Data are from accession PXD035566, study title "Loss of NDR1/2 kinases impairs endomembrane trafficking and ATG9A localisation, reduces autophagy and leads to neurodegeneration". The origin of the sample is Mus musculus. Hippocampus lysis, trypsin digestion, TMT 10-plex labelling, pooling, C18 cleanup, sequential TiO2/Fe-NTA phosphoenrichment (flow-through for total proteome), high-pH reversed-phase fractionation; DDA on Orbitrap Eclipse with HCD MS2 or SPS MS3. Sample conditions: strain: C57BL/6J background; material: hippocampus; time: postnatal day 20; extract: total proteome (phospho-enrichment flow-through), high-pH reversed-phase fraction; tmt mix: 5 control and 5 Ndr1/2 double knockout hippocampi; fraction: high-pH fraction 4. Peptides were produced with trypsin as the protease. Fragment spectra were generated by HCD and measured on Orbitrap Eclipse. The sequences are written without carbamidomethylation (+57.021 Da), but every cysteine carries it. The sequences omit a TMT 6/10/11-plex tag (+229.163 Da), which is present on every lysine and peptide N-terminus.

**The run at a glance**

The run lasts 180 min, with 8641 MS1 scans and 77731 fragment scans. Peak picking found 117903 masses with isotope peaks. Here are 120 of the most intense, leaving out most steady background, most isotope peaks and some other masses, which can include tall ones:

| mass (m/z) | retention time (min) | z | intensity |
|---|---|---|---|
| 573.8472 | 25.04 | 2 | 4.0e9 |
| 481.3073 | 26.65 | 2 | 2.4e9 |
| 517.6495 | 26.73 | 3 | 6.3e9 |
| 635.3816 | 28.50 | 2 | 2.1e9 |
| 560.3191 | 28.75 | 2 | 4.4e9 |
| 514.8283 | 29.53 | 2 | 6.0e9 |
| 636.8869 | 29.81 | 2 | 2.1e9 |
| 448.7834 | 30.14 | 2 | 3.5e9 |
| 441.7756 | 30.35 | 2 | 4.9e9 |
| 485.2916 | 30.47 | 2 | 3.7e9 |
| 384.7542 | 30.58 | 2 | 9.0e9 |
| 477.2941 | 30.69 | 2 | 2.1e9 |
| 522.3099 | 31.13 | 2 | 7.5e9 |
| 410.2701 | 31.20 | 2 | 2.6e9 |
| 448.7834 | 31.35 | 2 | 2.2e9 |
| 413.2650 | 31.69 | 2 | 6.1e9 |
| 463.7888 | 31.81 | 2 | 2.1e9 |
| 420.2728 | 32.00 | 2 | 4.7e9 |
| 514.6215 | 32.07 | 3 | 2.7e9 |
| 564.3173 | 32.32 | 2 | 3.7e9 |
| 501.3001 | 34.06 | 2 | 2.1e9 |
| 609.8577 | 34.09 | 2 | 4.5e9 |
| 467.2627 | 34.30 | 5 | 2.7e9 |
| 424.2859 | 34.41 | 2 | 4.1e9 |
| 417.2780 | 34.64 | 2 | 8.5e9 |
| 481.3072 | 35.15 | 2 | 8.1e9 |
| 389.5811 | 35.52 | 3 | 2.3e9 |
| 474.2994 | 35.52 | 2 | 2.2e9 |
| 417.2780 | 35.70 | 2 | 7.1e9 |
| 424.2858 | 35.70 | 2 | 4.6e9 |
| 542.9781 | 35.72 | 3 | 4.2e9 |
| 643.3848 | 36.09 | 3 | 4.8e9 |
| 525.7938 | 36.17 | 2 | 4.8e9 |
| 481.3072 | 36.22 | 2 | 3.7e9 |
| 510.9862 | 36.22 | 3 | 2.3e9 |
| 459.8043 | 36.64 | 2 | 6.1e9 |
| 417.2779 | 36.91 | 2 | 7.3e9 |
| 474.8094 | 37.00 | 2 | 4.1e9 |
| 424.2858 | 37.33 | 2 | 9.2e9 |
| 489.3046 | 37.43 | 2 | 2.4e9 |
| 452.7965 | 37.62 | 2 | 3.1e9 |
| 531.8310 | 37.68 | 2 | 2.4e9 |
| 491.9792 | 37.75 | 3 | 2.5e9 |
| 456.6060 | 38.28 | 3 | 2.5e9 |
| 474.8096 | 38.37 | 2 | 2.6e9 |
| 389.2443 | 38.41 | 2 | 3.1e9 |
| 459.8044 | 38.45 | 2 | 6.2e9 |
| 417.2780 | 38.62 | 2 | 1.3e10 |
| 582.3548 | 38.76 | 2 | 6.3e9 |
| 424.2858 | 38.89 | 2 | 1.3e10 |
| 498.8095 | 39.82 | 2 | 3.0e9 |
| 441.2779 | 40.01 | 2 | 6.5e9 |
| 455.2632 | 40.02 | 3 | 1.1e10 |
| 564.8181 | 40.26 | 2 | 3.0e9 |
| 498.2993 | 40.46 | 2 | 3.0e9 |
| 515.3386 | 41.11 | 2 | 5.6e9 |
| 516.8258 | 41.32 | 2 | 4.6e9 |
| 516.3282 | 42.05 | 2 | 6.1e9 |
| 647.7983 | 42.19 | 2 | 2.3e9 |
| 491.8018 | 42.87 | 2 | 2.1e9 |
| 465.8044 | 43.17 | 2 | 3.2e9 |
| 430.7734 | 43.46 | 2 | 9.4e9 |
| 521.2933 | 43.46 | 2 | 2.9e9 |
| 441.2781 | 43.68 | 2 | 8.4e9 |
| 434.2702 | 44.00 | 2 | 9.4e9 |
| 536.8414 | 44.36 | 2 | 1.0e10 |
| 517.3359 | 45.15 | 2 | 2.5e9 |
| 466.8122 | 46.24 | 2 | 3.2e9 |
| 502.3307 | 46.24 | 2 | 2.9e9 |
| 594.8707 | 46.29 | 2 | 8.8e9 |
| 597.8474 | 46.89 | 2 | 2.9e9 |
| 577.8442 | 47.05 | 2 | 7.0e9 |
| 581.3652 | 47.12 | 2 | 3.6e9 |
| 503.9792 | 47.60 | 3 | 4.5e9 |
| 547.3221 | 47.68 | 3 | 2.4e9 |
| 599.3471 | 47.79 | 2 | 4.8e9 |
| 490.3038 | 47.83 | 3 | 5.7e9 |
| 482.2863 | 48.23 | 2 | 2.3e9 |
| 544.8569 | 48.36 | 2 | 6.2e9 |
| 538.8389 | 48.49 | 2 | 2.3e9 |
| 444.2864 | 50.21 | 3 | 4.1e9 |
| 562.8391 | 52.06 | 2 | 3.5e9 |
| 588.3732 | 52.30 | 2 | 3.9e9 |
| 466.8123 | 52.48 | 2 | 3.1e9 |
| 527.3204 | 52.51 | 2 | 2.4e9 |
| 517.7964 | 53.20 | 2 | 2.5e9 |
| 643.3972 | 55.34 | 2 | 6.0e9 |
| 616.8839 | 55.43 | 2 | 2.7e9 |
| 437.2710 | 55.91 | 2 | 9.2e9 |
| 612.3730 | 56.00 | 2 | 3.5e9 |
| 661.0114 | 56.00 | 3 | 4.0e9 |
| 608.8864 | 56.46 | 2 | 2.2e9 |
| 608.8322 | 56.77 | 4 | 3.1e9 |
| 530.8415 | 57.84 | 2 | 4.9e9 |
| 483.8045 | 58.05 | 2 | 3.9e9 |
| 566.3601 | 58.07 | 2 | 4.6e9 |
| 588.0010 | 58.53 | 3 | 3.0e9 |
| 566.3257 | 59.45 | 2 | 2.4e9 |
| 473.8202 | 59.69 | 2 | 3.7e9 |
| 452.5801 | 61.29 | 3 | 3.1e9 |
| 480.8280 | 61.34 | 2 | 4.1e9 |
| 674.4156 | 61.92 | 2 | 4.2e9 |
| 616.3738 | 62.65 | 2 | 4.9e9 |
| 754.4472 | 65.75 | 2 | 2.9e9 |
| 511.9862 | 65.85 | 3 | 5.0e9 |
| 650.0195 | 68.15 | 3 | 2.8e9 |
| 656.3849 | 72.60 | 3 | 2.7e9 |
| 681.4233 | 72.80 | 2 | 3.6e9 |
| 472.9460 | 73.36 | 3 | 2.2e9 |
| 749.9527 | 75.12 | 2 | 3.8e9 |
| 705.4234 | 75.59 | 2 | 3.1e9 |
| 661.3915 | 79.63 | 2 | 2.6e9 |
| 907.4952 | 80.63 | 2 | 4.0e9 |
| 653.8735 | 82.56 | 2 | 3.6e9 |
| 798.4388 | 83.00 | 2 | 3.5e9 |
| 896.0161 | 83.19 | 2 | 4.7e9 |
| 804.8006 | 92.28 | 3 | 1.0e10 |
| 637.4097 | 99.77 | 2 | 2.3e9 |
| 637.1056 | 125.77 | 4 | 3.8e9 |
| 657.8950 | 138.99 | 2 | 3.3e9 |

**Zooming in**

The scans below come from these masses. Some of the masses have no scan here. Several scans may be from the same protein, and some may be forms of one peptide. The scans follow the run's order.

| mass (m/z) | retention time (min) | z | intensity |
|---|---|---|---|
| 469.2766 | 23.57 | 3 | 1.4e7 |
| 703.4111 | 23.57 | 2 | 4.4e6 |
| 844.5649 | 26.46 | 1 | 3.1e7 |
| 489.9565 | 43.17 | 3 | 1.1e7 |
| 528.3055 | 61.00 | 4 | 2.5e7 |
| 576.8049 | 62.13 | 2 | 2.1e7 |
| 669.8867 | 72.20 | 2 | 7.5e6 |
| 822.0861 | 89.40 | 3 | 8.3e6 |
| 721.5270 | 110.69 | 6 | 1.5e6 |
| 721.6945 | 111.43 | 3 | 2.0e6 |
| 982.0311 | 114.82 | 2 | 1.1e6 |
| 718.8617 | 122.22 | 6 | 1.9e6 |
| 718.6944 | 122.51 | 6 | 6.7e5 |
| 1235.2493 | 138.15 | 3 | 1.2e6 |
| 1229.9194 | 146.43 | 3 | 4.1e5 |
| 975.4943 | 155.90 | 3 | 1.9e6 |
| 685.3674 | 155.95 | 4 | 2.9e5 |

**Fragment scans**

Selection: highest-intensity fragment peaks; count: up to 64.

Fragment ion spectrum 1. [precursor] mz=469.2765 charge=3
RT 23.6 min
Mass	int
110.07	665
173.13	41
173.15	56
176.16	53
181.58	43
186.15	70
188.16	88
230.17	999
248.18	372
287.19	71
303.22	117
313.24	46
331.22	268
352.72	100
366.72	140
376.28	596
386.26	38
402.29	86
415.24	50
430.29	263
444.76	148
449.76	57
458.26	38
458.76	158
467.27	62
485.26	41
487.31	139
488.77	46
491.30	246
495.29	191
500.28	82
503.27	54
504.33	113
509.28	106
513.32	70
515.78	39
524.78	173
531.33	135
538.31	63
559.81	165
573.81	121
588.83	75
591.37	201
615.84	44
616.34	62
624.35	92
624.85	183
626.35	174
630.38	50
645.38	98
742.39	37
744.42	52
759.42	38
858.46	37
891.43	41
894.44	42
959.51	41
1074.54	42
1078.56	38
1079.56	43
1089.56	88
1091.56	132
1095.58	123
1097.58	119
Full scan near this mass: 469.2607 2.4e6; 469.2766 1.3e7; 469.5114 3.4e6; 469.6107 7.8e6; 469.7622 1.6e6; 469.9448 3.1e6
Annotated peaks: 376.28 -> y1 +K, 491.30 -> y2 +D, 488.77 -> y6++, 538.31 -> y7++ +V, 331.22 -> b1 +T, 430.29 -> b2 +V, 531.33 -> b3 +T, 645.38 -> b4 +N, 759.42 -> b5 +N, 458.26 -> b6++ +R, 515.78 -> b7++ +D, 630.38 -> y3-NH3, 744.42 -> y4-NH3, 858.46 -> y5-NH3, 959.51 -> y6-NH3, 513.32 -> b3-H2O, 742.39 -> b5-NH3, 449.76 -> b6-NH3++, 303.22 -> a1, 402.29 -> a2, 230.17 -> cleaved tag
Top candidate: TVTNNRDK [0.99]
Source protein: Alpha-mannosidase 2C1 (Man2c1, Q91W89)

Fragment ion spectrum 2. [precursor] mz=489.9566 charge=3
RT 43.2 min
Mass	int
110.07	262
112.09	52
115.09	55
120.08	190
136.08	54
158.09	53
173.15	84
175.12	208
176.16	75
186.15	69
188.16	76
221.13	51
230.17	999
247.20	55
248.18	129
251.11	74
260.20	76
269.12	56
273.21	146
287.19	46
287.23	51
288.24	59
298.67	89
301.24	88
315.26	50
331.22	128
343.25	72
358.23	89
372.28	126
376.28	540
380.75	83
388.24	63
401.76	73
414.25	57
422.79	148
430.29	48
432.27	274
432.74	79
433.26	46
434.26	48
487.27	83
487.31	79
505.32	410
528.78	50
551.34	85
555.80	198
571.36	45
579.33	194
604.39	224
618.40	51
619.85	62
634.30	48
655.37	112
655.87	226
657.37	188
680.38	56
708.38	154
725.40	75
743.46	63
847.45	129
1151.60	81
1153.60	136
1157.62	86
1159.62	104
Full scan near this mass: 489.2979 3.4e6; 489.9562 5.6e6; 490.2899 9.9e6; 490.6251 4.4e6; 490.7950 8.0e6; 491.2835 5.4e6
Annotated peaks: 376.28 -> y1 +K, 505.32 -> y2 +E, 604.39 -> y3 +V, 380.75 -> y4++ +R, 331.22 -> b1 +T, 432.27 -> b2 +T, 579.33 -> b3 +F, 708.38 -> b4 +E, 432.74 -> b5++ +R, 487.31 -> y2-H2O, 743.46 -> y4-NH3, 414.25 -> b2-H2O, 847.45 -> b5-NH3, 551.34 -> a3, 680.38 -> a4, 112.09 -> Imm-R-NH3, 120.08 -> Imm-F, 230.17 -> cleaved tag
Top candidate: TTFERVEK [0.99]
Source protein: Alpha-mannosidase 2C1 (Man2c1, Q91W89)

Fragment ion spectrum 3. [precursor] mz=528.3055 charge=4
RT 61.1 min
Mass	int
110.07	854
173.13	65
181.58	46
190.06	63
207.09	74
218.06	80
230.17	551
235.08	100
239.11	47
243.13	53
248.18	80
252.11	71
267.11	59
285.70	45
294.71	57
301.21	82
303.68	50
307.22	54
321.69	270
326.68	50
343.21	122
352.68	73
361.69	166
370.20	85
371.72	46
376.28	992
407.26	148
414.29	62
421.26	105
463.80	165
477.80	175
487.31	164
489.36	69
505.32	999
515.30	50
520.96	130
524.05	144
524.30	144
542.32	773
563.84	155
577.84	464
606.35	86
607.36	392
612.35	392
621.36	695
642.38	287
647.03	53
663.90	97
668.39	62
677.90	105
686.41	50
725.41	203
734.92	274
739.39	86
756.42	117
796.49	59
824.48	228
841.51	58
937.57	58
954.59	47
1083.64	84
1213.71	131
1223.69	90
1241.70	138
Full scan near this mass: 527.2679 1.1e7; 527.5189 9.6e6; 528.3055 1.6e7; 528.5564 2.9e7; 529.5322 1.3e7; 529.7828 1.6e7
Annotated peaks: 376.28 -> y1 +K, 505.32 -> y2 +E, 642.38 -> y3 +H, 321.69 -> y3++, 756.42 -> y4 +N, 301.21 -> b1 +A, 414.29 -> b2 +I, 285.70 -> b3++ +R, 343.21 -> b4++ +D, 371.72 -> b5++ +G, 841.51 -> b6 +V, 421.26 -> b6++, 954.59 -> b7 +I, 477.80 -> b7++, 1083.64 -> b8 +E, 542.32 -> b8++, 577.84 -> b9++ +A, 1241.70 -> b10 +S, 621.36 -> b10++, 677.90 -> b11++ +I, 734.92 -> b12++ +N, 487.31 -> y2-H2O, 739.39 -> y4-NH3, 370.20 -> y4-NH3++, 668.39 -> b4-NH3, 725.41 -> b5-NH3, 824.48 -> b6-NH3, 937.57 -> b7-NH3, 1223.69 -> b10-H2O, 612.35 -> b10-H2O++, 1213.71 -> a10, 524.05 -> precursor-NH3++++, 239.11 -> internal HE-CO, 243.13 -> internal IE, 252.11 -> internal NH, 267.11 -> internal HE, 110.07 -> Imm-H, 230.17 -> cleaved tag, 524.30 -> precursor-NH3++++ isotope
Top candidate: AIRDGVIEASINHEK [0.99]
Source protein: 26S proteasome non-ATPase regulatory subunit 3 (Psmd3, P14685)

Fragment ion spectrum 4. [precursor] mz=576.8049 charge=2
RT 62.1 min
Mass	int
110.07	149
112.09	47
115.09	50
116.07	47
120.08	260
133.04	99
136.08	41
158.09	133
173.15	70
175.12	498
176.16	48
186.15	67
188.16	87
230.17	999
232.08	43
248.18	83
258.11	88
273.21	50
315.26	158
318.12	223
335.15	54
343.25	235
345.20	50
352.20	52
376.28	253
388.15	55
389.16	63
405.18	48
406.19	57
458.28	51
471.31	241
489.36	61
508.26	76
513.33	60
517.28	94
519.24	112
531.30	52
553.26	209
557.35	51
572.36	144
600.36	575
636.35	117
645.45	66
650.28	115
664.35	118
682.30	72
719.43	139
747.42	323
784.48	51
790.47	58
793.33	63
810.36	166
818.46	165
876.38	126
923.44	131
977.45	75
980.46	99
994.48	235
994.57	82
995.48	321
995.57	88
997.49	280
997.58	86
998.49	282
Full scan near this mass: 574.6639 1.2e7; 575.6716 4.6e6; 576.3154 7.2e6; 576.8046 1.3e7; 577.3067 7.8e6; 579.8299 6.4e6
Annotated peaks: 175.12 -> y1 +R, 335.15 -> y2 +C, 406.19 -> y3 +A, 553.26 -> y4 +F, 682.30 -> y5 +E, 810.36 -> y6 +Q, 343.25 -> b1 +L, 471.31 -> b2 +Q, 600.36 -> b3 +E, 747.42 -> b4 +F, 818.46 -> b5 +A, 158.09 -> y1-NH3, 318.12 -> y2-NH3, 389.16 -> y3-NH3, 793.33 -> y6-NH3, 315.26 -> a1, 572.36 -> a3, 719.43 -> a4, 790.47 -> a5, 232.08 -> internal AC, 258.11 -> internal QE, 405.18 -> internal QEF, 112.09 -> Imm-R-NH3, 120.08 -> Imm-F, 133.04 -> Imm-C(cam), 230.17 -> cleaved tag
Top candidate: LQEFACR [0.99]
Source protein: Alpha-mannosidase 2C1 (Man2c1, Q91W89)

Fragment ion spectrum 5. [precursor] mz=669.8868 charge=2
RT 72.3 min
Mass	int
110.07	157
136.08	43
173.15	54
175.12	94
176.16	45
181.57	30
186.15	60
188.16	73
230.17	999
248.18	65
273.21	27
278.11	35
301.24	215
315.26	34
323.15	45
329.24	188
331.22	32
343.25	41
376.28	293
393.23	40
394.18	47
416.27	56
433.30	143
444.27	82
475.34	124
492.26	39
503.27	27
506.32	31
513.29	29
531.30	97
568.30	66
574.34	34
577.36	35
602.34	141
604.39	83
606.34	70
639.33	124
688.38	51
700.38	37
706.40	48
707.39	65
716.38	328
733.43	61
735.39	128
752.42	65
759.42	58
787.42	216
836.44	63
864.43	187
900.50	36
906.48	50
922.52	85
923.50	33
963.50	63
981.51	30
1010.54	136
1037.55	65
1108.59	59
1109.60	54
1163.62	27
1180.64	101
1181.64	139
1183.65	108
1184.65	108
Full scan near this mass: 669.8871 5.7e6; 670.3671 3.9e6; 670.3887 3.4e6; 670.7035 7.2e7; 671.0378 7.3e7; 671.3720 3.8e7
Annotated peaks: 376.28 -> y1 +K, 475.34 -> y2 +V, 604.39 -> y3 +E, 733.43 -> y4 +E, 923.50 -> y5 +W[+3.9949], 1010.54 -> y6 +S, 329.24 -> b1 +V, 416.27 -> b2 +S, 606.34 -> b3 +W[+3.9949], 735.39 -> b4 +E, 864.43 -> b5 +E, 963.50 -> b6 +V, 906.48 -> y5-NH3, 301.24 -> a1, 707.39 -> a4, 836.44 -> a5, 230.17 -> cleaved tag
Top candidate: VSW[+3.9949]EEVK [0.90]
Source protein: Histidine--tRNA ligase, cytoplasmic (Hars1, Q61035)

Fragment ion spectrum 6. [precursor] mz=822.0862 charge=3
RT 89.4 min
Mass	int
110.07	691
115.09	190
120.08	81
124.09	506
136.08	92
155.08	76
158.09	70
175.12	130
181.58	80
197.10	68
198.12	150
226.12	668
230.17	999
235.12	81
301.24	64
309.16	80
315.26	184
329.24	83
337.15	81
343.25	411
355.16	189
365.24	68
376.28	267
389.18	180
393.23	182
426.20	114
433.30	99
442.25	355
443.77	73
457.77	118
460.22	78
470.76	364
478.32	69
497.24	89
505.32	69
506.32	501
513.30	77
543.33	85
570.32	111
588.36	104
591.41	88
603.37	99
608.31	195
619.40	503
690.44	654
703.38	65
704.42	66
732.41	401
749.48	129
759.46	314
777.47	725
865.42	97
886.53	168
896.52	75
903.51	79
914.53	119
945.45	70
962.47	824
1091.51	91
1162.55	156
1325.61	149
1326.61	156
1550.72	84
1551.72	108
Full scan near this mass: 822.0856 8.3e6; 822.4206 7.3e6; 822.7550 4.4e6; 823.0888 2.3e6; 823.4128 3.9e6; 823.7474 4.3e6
Annotated peaks: 175.12 -> y1 +R, 608.31 -> y6, 865.42 -> y9 +GAE, 962.47 -> y10 +P, 1091.51 -> y11 +E, 1162.55 -> y12 +A, 1325.61 -> y13 +Y, 1550.72 -> y15 +PQ, 343.25 -> b1 +L, 506.32 -> b2 +Y, 619.40 -> b3 +L, 690.44 -> b4 +A, 777.47 -> b5 +S, 914.53 -> b6 +H, 457.77 -> b6++, 570.32 -> b8++ +PQ, 158.09 -> y1-NH3, 945.45 -> y10-NH3, 759.46 -> b5-H2O, 896.52 -> b6-H2O, 315.26 -> a1, 478.32 -> a2, 591.41 -> a3, 749.48 -> a5, 886.53 -> a6, 155.08 -> internal PG, 198.12 -> internal PQ-CO, 226.12 -> internal PQ, 235.12 -> internal HP, 355.16 -> internal AEPG, 389.18 -> internal PQY, 426.20 -> internal PGAEA, 460.22 -> internal PQYA, 497.24 -> internal PGAEAA, 110.07 -> Imm-H, 120.08 -> Imm-F, 136.08 -> Imm-Y, 230.17 -> cleaved tag, 1326.61 -> y13 isotope, 1551.72 -> y15 isotope
Top candidate: LYLASHPQYAEPGAEAAFSGR [0.99]
Source protein: SH2B adapter protein 1 (Sh2b1, Q91ZM2)

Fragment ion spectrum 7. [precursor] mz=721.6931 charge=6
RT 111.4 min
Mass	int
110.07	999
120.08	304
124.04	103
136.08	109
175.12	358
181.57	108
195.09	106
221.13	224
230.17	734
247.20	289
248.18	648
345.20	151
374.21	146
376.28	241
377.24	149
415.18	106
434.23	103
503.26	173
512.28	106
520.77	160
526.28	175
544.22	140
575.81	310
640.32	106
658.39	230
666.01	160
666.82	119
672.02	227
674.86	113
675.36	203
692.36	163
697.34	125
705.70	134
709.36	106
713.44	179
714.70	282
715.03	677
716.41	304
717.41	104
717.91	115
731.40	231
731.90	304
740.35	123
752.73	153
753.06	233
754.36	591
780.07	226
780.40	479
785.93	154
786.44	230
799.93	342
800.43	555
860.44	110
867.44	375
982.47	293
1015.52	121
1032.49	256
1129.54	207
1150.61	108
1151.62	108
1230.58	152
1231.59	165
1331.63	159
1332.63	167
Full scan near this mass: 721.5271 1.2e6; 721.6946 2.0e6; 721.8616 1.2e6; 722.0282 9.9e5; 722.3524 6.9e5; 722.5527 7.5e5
Annotated peaks: 175.12 -> y1 +R, 374.21 -> y3 +QA, 503.26 -> y4 +E, 640.32 -> y5 +H, 697.34 -> y6 +G, 754.36 -> y7 +G, 867.44 -> y8 +L, 434.23 -> y8++, 982.47 -> y9 +D, 1129.54 -> y10 +F, 1230.58 -> y11 +T, 1331.63 -> y12 +T, 345.20 -> b1 +D, 786.44 -> b5, 526.28 -> b7++ +QH, 1150.61 -> b8 +V, 575.81 -> b8++, 674.86 -> b10++ +PT, 731.40 -> b11++ +L, 799.93 -> b12++ +H, 714.70 -> b17+++, 415.18 -> internal PTSE, 544.22 -> internal PTSEE, 110.07 -> Imm-H, 120.08 -> Imm-F, 230.17 -> cleaved tag, 675.36 -> b10++ isotope, 715.03 -> b17+++ isotope, 731.90 -> b11++ isotope, 800.43 -> b12++ isotope, 1151.62 -> b8 isotope, 1231.59 -> y11 isotope, 1332.63 -> y12 isotope
Top candidate: DDRLGQHVPTLHPTSEELTIAGM[+15.9949]TFTTFDLGGHEQAR at M+2 [0.95]
Source protein: Small COPII coat GTPase SAR1A (Sar1a, P36536)

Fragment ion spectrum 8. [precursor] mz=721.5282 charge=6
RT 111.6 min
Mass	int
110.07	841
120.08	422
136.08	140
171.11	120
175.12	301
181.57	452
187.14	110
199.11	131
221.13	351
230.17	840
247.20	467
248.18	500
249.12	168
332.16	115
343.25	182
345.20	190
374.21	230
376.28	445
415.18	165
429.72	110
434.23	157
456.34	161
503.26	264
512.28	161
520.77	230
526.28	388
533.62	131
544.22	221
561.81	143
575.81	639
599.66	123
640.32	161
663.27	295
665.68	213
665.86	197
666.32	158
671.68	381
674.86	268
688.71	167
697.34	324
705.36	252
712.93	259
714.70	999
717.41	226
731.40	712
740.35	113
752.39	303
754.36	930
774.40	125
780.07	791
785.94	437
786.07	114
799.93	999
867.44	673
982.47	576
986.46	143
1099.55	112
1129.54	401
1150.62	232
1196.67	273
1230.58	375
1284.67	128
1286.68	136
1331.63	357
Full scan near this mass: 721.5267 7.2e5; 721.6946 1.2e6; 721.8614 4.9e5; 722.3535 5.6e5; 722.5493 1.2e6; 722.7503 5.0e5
Annotated peaks: 175.12 -> y1 +R, 374.21 -> y3 +QA, 503.26 -> y4 +E, 640.32 -> y5 +H, 697.34 -> y6 +G, 754.36 -> y7 +G, 867.44 -> y8 +L, 434.23 -> y8++, 982.47 -> y9 +D, 1129.54 -> y10 +F, 1230.58 -> y11 +T, 1331.63 -> y12 +T, 666.32 -> y12++, 345.20 -> b1 +D, 526.28 -> b7++, 1150.62 -> b8 +V, 575.81 -> b8++, 674.86 -> b10++ +PT, 731.40 -> b11++ +L, 799.93 -> b12++ +H, 533.62 -> b12+++, 599.66 -> b14+++ +PT, 671.68 -> b16+++ +SE, 714.70 -> b17+++ +E, 752.39 -> b18+++ +L, 786.07 -> b19+++ +T, 665.86 -> b10-H2O++, 171.11 -> internal LG, 199.11 -> internal PT, 221.13 -> internal TF-CO, 249.12 -> internal TF, 415.18 -> internal PTSE, 544.22 -> internal PTSEE, 110.07 -> Imm-H, 120.08 -> Imm-F, 230.17 -> cleaved tag
Top candidate: DDRLGQHVPTLHPTSEELTIAGM[+15.9949]TFTTFDLGGHEQAR at M+1 [0.95]
Source protein: Small COPII coat GTPase SAR1A (Sar1a, P36536)

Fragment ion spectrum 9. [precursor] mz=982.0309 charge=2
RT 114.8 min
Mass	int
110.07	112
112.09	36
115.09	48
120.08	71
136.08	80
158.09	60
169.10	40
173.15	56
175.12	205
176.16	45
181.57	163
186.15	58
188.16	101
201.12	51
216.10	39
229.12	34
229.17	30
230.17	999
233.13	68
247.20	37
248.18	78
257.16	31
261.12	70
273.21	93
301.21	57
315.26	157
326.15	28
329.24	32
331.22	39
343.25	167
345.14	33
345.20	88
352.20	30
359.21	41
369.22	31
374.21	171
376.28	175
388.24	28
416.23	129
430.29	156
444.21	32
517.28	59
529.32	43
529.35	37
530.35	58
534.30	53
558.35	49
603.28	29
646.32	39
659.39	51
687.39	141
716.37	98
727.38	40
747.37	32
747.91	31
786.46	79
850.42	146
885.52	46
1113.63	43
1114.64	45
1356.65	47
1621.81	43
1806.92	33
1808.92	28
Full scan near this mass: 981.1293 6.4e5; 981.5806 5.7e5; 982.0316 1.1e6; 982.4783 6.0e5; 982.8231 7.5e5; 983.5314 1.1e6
Annotated peaks: 175.12 -> y1 +R, 534.30 -> y4 +PYV, 850.42 -> y7 +VGC, 343.25 -> b1 +L, 430.29 -> b2 +S, 558.35 -> b3 +Q, 687.39 -> b4 +E, 786.46 -> b5 +V, 885.52 -> b6 +V, 1113.63 -> b8 +LD, 158.09 -> y1-NH3, 257.16 -> y2-NH3, 517.28 -> y4-NH3, 315.26 -> a1, 530.35 -> a3, 659.39 -> a4, 345.14 -> internal SQE, 444.21 -> internal SQEV, 112.09 -> Imm-R-NH3, 136.08 -> Imm-Y, 230.17 -> cleaved tag, 1114.64 -> b8 isotope
Top candidate: LSQEVVLDVGCPYVR [0.99]
Source protein: Alpha-mannosidase 2C1 (Man2c1, Q91W89)

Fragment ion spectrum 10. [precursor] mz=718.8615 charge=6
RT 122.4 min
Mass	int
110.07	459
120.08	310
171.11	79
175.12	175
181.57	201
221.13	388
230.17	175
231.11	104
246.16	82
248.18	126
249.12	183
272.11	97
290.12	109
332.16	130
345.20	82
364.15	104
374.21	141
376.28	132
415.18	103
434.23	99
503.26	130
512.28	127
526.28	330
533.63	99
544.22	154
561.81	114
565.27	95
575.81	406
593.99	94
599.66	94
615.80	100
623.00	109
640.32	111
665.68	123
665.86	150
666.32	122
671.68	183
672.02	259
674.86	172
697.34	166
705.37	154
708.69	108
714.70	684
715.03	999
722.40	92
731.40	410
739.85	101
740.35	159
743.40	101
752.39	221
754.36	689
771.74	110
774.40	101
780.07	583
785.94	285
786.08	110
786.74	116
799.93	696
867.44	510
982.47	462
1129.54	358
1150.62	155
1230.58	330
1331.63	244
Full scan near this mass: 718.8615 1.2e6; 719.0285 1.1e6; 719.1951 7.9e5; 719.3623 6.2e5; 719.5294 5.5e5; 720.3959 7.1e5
Annotated peaks: 175.12 -> y1 +R, 246.16 -> y2 +A, 374.21 -> y3 +Q, 503.26 -> y4 +E, 640.32 -> y5 +H, 697.34 -> y6 +G, 754.36 -> y7 +G, 867.44 -> y8 +L, 434.23 -> y8++, 982.47 -> y9 +D, 1129.54 -> y10 +F, 565.27 -> y10++, 1230.58 -> y11 +T, 615.80 -> y11++, 1331.63 -> y12 +T, 666.32 -> y12++, 739.85 -> y13++ +F, 345.20 -> b1 +D, 526.28 -> b7++, 1150.62 -> b8 +V, 575.81 -> b8++, 674.86 -> b10++ +PT, 731.40 -> b11++ +L, 799.93 -> b12++ +H, 533.63 -> b12+++, 599.66 -> b14+++ +PT, 671.68 -> b16+++ +SE, 714.70 -> b17+++ +E, 752.39 -> b18+++ +L, 786.08 -> b19+++ +T, 665.86 -> b10-H2O++, 722.40 -> b11-H2O++, 171.11 -> internal LG, 221.13 -> internal TF-CO, 231.11 -> internal TF-H2O, 249.12 -> internal TF, 272.11 -> internal GMT-H2O, 290.12 -> internal GMT, 364.15 -> internal TFD, 415.18 -> internal PTSE, 544.22 -> internal PTSEE, 110.07 -> Imm-H, 120.08 -> Imm-F, 230.17 -> cleaved tag, 672.02 -> b16+++ isotope, 715.03 -> b17+++ isotope, 740.35 -> y13++ isotope
Top candidate: DDRLGQHVPTLHPTSEELTIAGMTFTTFDLGGHEQAR at M+1 [0.99]
Source protein: Small COPII coat GTPase SAR1A (Sar1a, P36536)

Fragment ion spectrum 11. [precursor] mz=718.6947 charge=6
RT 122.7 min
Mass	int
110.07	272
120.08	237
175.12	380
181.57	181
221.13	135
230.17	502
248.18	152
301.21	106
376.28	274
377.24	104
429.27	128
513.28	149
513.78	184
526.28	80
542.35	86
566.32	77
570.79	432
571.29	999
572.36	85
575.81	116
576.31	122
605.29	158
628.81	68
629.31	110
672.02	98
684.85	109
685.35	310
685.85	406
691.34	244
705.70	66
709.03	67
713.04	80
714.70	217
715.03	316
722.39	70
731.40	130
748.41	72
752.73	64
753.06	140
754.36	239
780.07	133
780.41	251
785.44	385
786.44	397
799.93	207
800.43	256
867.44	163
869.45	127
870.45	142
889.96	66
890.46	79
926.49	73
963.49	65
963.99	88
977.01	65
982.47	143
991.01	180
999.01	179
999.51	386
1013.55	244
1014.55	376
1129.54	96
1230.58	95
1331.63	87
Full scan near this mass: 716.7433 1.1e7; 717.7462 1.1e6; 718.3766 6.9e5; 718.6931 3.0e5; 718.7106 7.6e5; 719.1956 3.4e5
Annotated peaks: 175.12 -> y1 +R, 754.36 -> y7, 867.44 -> y8 +L, 982.47 -> y9 +D, 1129.54 -> y10 +F, 1230.58 -> y11 +T, 1331.63 -> y12 +T, 786.44 -> b5, 526.28 -> b7++ +QH, 575.81 -> b8++ +V, 731.40 -> b11++ +PTL, 799.93 -> b12++ +H, 714.70 -> b17+++, 110.07 -> Imm-H, 120.08 -> Imm-F, 230.17 -> cleaved tag, 576.31 -> b8++ isotope, 715.03 -> b17+++ isotope, 800.43 -> b12++ isotope
Top candidate: DDRLGQHVPTLHPTSEELTIAGMTFTTFDLGGHEQAR [0.90]
Source protein: Small COPII coat GTPase SAR1A (Sar1a, P36536)

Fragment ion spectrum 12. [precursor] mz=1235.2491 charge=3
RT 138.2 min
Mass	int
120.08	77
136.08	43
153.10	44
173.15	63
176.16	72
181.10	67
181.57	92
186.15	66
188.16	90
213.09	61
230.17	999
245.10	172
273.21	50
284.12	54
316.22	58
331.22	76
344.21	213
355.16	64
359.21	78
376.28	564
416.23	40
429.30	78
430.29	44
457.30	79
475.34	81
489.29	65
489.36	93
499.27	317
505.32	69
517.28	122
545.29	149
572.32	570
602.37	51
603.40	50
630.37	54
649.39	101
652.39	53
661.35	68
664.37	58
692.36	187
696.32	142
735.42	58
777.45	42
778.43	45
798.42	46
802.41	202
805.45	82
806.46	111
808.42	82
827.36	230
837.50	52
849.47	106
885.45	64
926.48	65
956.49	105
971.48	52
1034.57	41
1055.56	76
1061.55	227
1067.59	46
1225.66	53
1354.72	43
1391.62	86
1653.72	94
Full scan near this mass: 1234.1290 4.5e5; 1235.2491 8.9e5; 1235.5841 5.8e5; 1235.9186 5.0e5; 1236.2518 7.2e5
Annotated peaks: 376.28 -> y1 +K, 489.36 -> y2 +L, 649.39 -> y3 +C, 778.43 -> y4 +E, 849.47 -> y5 +A, 1061.55 -> y7 +PD, 1391.62 -> b8, 696.32 -> b8++, 1653.72 -> b10 +FD, 827.36 -> b10++, 416.23 -> y5-H2O++, 1354.72 -> y10-CH4SO, 808.42 -> b4-NH3, 971.48 -> b5-NH3, 284.12 -> internal PDA, 120.08 -> Imm-F, 136.08 -> Imm-Y, 230.17 -> cleaved tag
Top candidate: YREFYQCDFDIAGQFDPM[+15.9949]IPDAECLK at M+1 [0.85] / none of these [0.15]
Source protein: Histidine--tRNA ligase, cytoplasmic (Hars1, Q61035)

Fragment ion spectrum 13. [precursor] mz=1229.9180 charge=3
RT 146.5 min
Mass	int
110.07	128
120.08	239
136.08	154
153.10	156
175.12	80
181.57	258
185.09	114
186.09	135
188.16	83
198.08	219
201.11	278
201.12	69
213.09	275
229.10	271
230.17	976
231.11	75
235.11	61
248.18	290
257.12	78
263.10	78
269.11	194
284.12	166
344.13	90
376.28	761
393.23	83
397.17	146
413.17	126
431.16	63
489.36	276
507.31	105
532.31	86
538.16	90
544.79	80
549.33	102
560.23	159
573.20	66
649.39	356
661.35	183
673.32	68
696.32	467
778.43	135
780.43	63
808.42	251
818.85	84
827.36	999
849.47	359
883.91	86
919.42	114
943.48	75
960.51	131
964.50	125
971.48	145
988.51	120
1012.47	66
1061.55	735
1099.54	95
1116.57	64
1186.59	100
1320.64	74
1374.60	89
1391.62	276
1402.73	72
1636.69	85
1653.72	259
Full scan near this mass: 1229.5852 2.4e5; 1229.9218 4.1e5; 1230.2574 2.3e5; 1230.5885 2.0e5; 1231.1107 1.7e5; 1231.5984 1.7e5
Annotated peaks: 376.28 -> y1 +K, 489.36 -> y2 +L, 649.39 -> y3 +C, 778.43 -> y4 +E, 849.47 -> y5 +A, 964.50 -> y6 +D, 1061.55 -> y7 +P, 1402.73 -> y10 +PMI, 393.23 -> b1 +Y, 549.33 -> b2 +R, 988.51 -> b5 +EFY, 1116.57 -> b6 +Q, 1391.62 -> b8 +CD, 696.32 -> b8++, 1653.72 -> b10 +FD, 827.36 -> b10++, 883.91 -> b11++ +I, 919.42 -> b12++ +A, 532.31 -> b2-NH3, 661.35 -> b3-NH3, 808.42 -> b4-NH3, 971.48 -> b5-NH3, 1099.54 -> b6-NH3, 1374.60 -> b8-NH3, 1636.69 -> b10-NH3, 818.85 -> b10-NH3++, 960.51 -> a5, 185.09 -> internal DP-CO, 186.09 -> internal GQ, 201.11 -> internal PM-CO, 213.09 -> internal DP, 229.10 -> internal PM, 235.11 -> internal DF-CO, 257.12 -> internal AGQ, 263.10 -> internal DF, 284.12 -> internal PDA, 344.13 -> internal DPM, 413.17 -> internal PDAE, 538.16 -> internal CDFD, 573.20 -> internal PDAEC, 120.08 -> Imm-F, 136.08 -> Imm-Y, 230.17 -> cleaved tag
Top candidate: YREFYQCDFDIAGQFDPMIPDAECLK at M+1 [0.99]
Source protein: Histidine--tRNA ligase, cytoplasmic (Hars1, Q61035)

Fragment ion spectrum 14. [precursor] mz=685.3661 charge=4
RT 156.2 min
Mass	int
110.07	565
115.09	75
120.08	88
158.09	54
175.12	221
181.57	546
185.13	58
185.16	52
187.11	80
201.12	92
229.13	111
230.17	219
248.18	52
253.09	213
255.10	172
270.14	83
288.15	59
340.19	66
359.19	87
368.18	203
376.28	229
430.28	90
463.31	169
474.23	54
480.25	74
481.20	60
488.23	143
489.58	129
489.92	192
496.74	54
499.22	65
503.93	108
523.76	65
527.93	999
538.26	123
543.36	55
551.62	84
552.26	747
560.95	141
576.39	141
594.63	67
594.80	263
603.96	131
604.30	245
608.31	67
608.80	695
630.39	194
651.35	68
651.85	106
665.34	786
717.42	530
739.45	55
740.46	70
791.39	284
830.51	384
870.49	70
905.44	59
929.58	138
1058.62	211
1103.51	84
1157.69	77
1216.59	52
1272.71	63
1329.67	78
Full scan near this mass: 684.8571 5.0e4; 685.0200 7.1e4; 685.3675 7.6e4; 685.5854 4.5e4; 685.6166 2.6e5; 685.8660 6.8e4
Annotated peaks: 175.12 -> y1 +R, 430.28 -> y4 +ALA, 543.36 -> y5 +L, 630.39 -> y6 +S, 717.42 -> y7 +S, 830.51 -> y8 +L, 929.58 -> y9 +V, 1058.62 -> y10 +E, 1157.69 -> y11 +V, 1272.71 -> y12 +D, 488.23 -> b6++, 1103.51 -> b7 +Q, 552.26 -> b7++, 1216.59 -> b8 +I, 608.80 -> b8++, 1329.67 -> b9 +L, 665.34 -> b9++, 489.58 -> b10+++ +H, 791.39 -> b11++ +D, 527.93 -> b11+++, 560.95 -> b12+++ +V, 905.44 -> b13++ +E, 603.96 -> b13+++, 158.09 -> y1-NH3, 229.13 -> y2-NH3, 185.13 -> internal LA, 201.12 -> internal LS, 253.09 -> internal HD, 270.14 -> internal LSS-H2O, 288.15 -> internal LSS, 359.19 -> internal SSLA, 481.20 -> internal HDVE, 110.07 -> Imm-H, 230.17 -> cleaved tag, 489.92 -> b10+++ isotope, 604.30 -> b13+++ isotope
Top candidate: GNRECEQILHDVEVLSSLALAR [0.99]
Source protein: Alpha-mannosidase 2C1 (Man2c1, Q91W89)

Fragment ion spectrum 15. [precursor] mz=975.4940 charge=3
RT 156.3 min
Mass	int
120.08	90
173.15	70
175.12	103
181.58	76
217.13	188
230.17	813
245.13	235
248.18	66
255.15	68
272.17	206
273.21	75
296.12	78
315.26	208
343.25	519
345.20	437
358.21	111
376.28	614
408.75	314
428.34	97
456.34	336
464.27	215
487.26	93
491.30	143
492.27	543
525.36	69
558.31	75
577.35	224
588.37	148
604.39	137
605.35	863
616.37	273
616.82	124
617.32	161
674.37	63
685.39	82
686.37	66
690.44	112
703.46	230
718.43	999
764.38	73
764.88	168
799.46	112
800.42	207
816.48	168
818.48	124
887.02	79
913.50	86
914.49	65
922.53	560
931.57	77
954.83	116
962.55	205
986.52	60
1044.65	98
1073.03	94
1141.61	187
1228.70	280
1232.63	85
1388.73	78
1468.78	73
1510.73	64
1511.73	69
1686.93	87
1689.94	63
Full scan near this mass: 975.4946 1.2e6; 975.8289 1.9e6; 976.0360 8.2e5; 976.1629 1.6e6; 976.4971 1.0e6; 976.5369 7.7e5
Annotated peaks: 175.12 -> y1 +R, 272.17 -> y2 +P, 816.48 -> y6, 408.75 -> y6++, 1232.63 -> y10, 616.82 -> y10++, 345.20 -> b1 +D, 492.27 -> b2 +F, 605.35 -> b3 +L, 718.43 -> b4 +L, 962.55 -> b6 +PF, 255.15 -> y2-NH3, 558.31 -> y4-NH3, 686.37 -> y5-NH3, 799.46 -> y6-NH3, 913.50 -> y7-H2O, 914.49 -> y7-NH3, 464.27 -> a2, 577.35 -> a3, 690.44 -> a4, 217.13 -> internal PF-CO, 245.13 -> internal PF, 358.21 -> internal LPF, 487.26 -> internal PFLE, 120.08 -> Imm-F, 230.17 -> cleaved tag, 617.32 -> y10++ isotope
Top candidate: DFLLPFLEEPM[+15.9949]DTEADLQFRPR [0.90]
Source protein: 26S proteasome non-ATPase regulatory subunit 3 (Psmd3, P14685)

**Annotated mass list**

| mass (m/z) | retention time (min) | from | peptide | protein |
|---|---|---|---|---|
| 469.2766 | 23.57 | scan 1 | TVTNNRDK | Man2c1 |
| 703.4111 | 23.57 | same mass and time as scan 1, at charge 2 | TVTNNRDK | Man2c1 |
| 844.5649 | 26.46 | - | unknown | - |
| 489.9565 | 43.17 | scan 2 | TTFERVEK | Man2c1 |
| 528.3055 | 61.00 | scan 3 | AIRDGVIEASINHEK | Psmd3 |
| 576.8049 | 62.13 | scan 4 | LQEFACR | Man2c1 |
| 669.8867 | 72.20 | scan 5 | VSW[+3.9949]EEVK | Hars1 |
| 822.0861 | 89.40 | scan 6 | LYLASHPQYAEPGAEAAFSGR | Sh2b1 |
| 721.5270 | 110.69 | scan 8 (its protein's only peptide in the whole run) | DDRLGQHVPTLHPTSEELTIAGM[+15.9949]TFTTFDLGGHEQAR at M+1 | Sar1a (rests on one peptide) |
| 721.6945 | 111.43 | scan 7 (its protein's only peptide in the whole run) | DDRLGQHVPTLHPTSEELTIAGM[+15.9949]TFTTFDLGGHEQAR at M+2 | Sar1a (rests on one peptide) |
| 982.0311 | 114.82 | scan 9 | LSQEVVLDVGCPYVR | Man2c1 |
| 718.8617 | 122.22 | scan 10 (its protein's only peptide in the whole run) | DDRLGQHVPTLHPTSEELTIAGMTFTTFDLGGHEQAR at M+1 | Sar1a (rests on one peptide) |
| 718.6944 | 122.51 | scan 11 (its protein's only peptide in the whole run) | DDRLGQHVPTLHPTSEELTIAGMTFTTFDLGGHEQAR | Sar1a (rests on one peptide) |
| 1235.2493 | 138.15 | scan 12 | YREFYQCDFDIAGQFDPM[+15.9949]IPDAECLK at M+1 | Hars1 |
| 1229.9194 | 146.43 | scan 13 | YREFYQCDFDIAGQFDPMIPDAECLK at M+1 | Hars1 |
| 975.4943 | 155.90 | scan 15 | DFLLPFLEEPM[+15.9949]DTEADLQFRPR | Psmd3 |
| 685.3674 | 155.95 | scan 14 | GNRECEQILHDVEVLSSLALAR | Man2c1 |

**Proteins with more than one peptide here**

- Scans 1, 2, 4, 9 and 14: 5 peptides of Alpha-mannosidase 2C1 (Man2c1, Q91W89). These scans cover residues 12-19, 316-322, 441-448, 531-552 and 782-796 of its 1039 residues.
- Scans 3 and 15: 2 peptides of 26S proteasome non-ATPase regulatory subunit 3 (Psmd3, P14685). These scans cover residues 125-146 and 437-451 of its 530 residues.
- Scans 5, 12 and 13: 2 peptides of Histidine--tRNA ligase, cytoplasmic (Hars1, Q61035). These scans cover residues 168-193 and 244-250 of its 509 residues.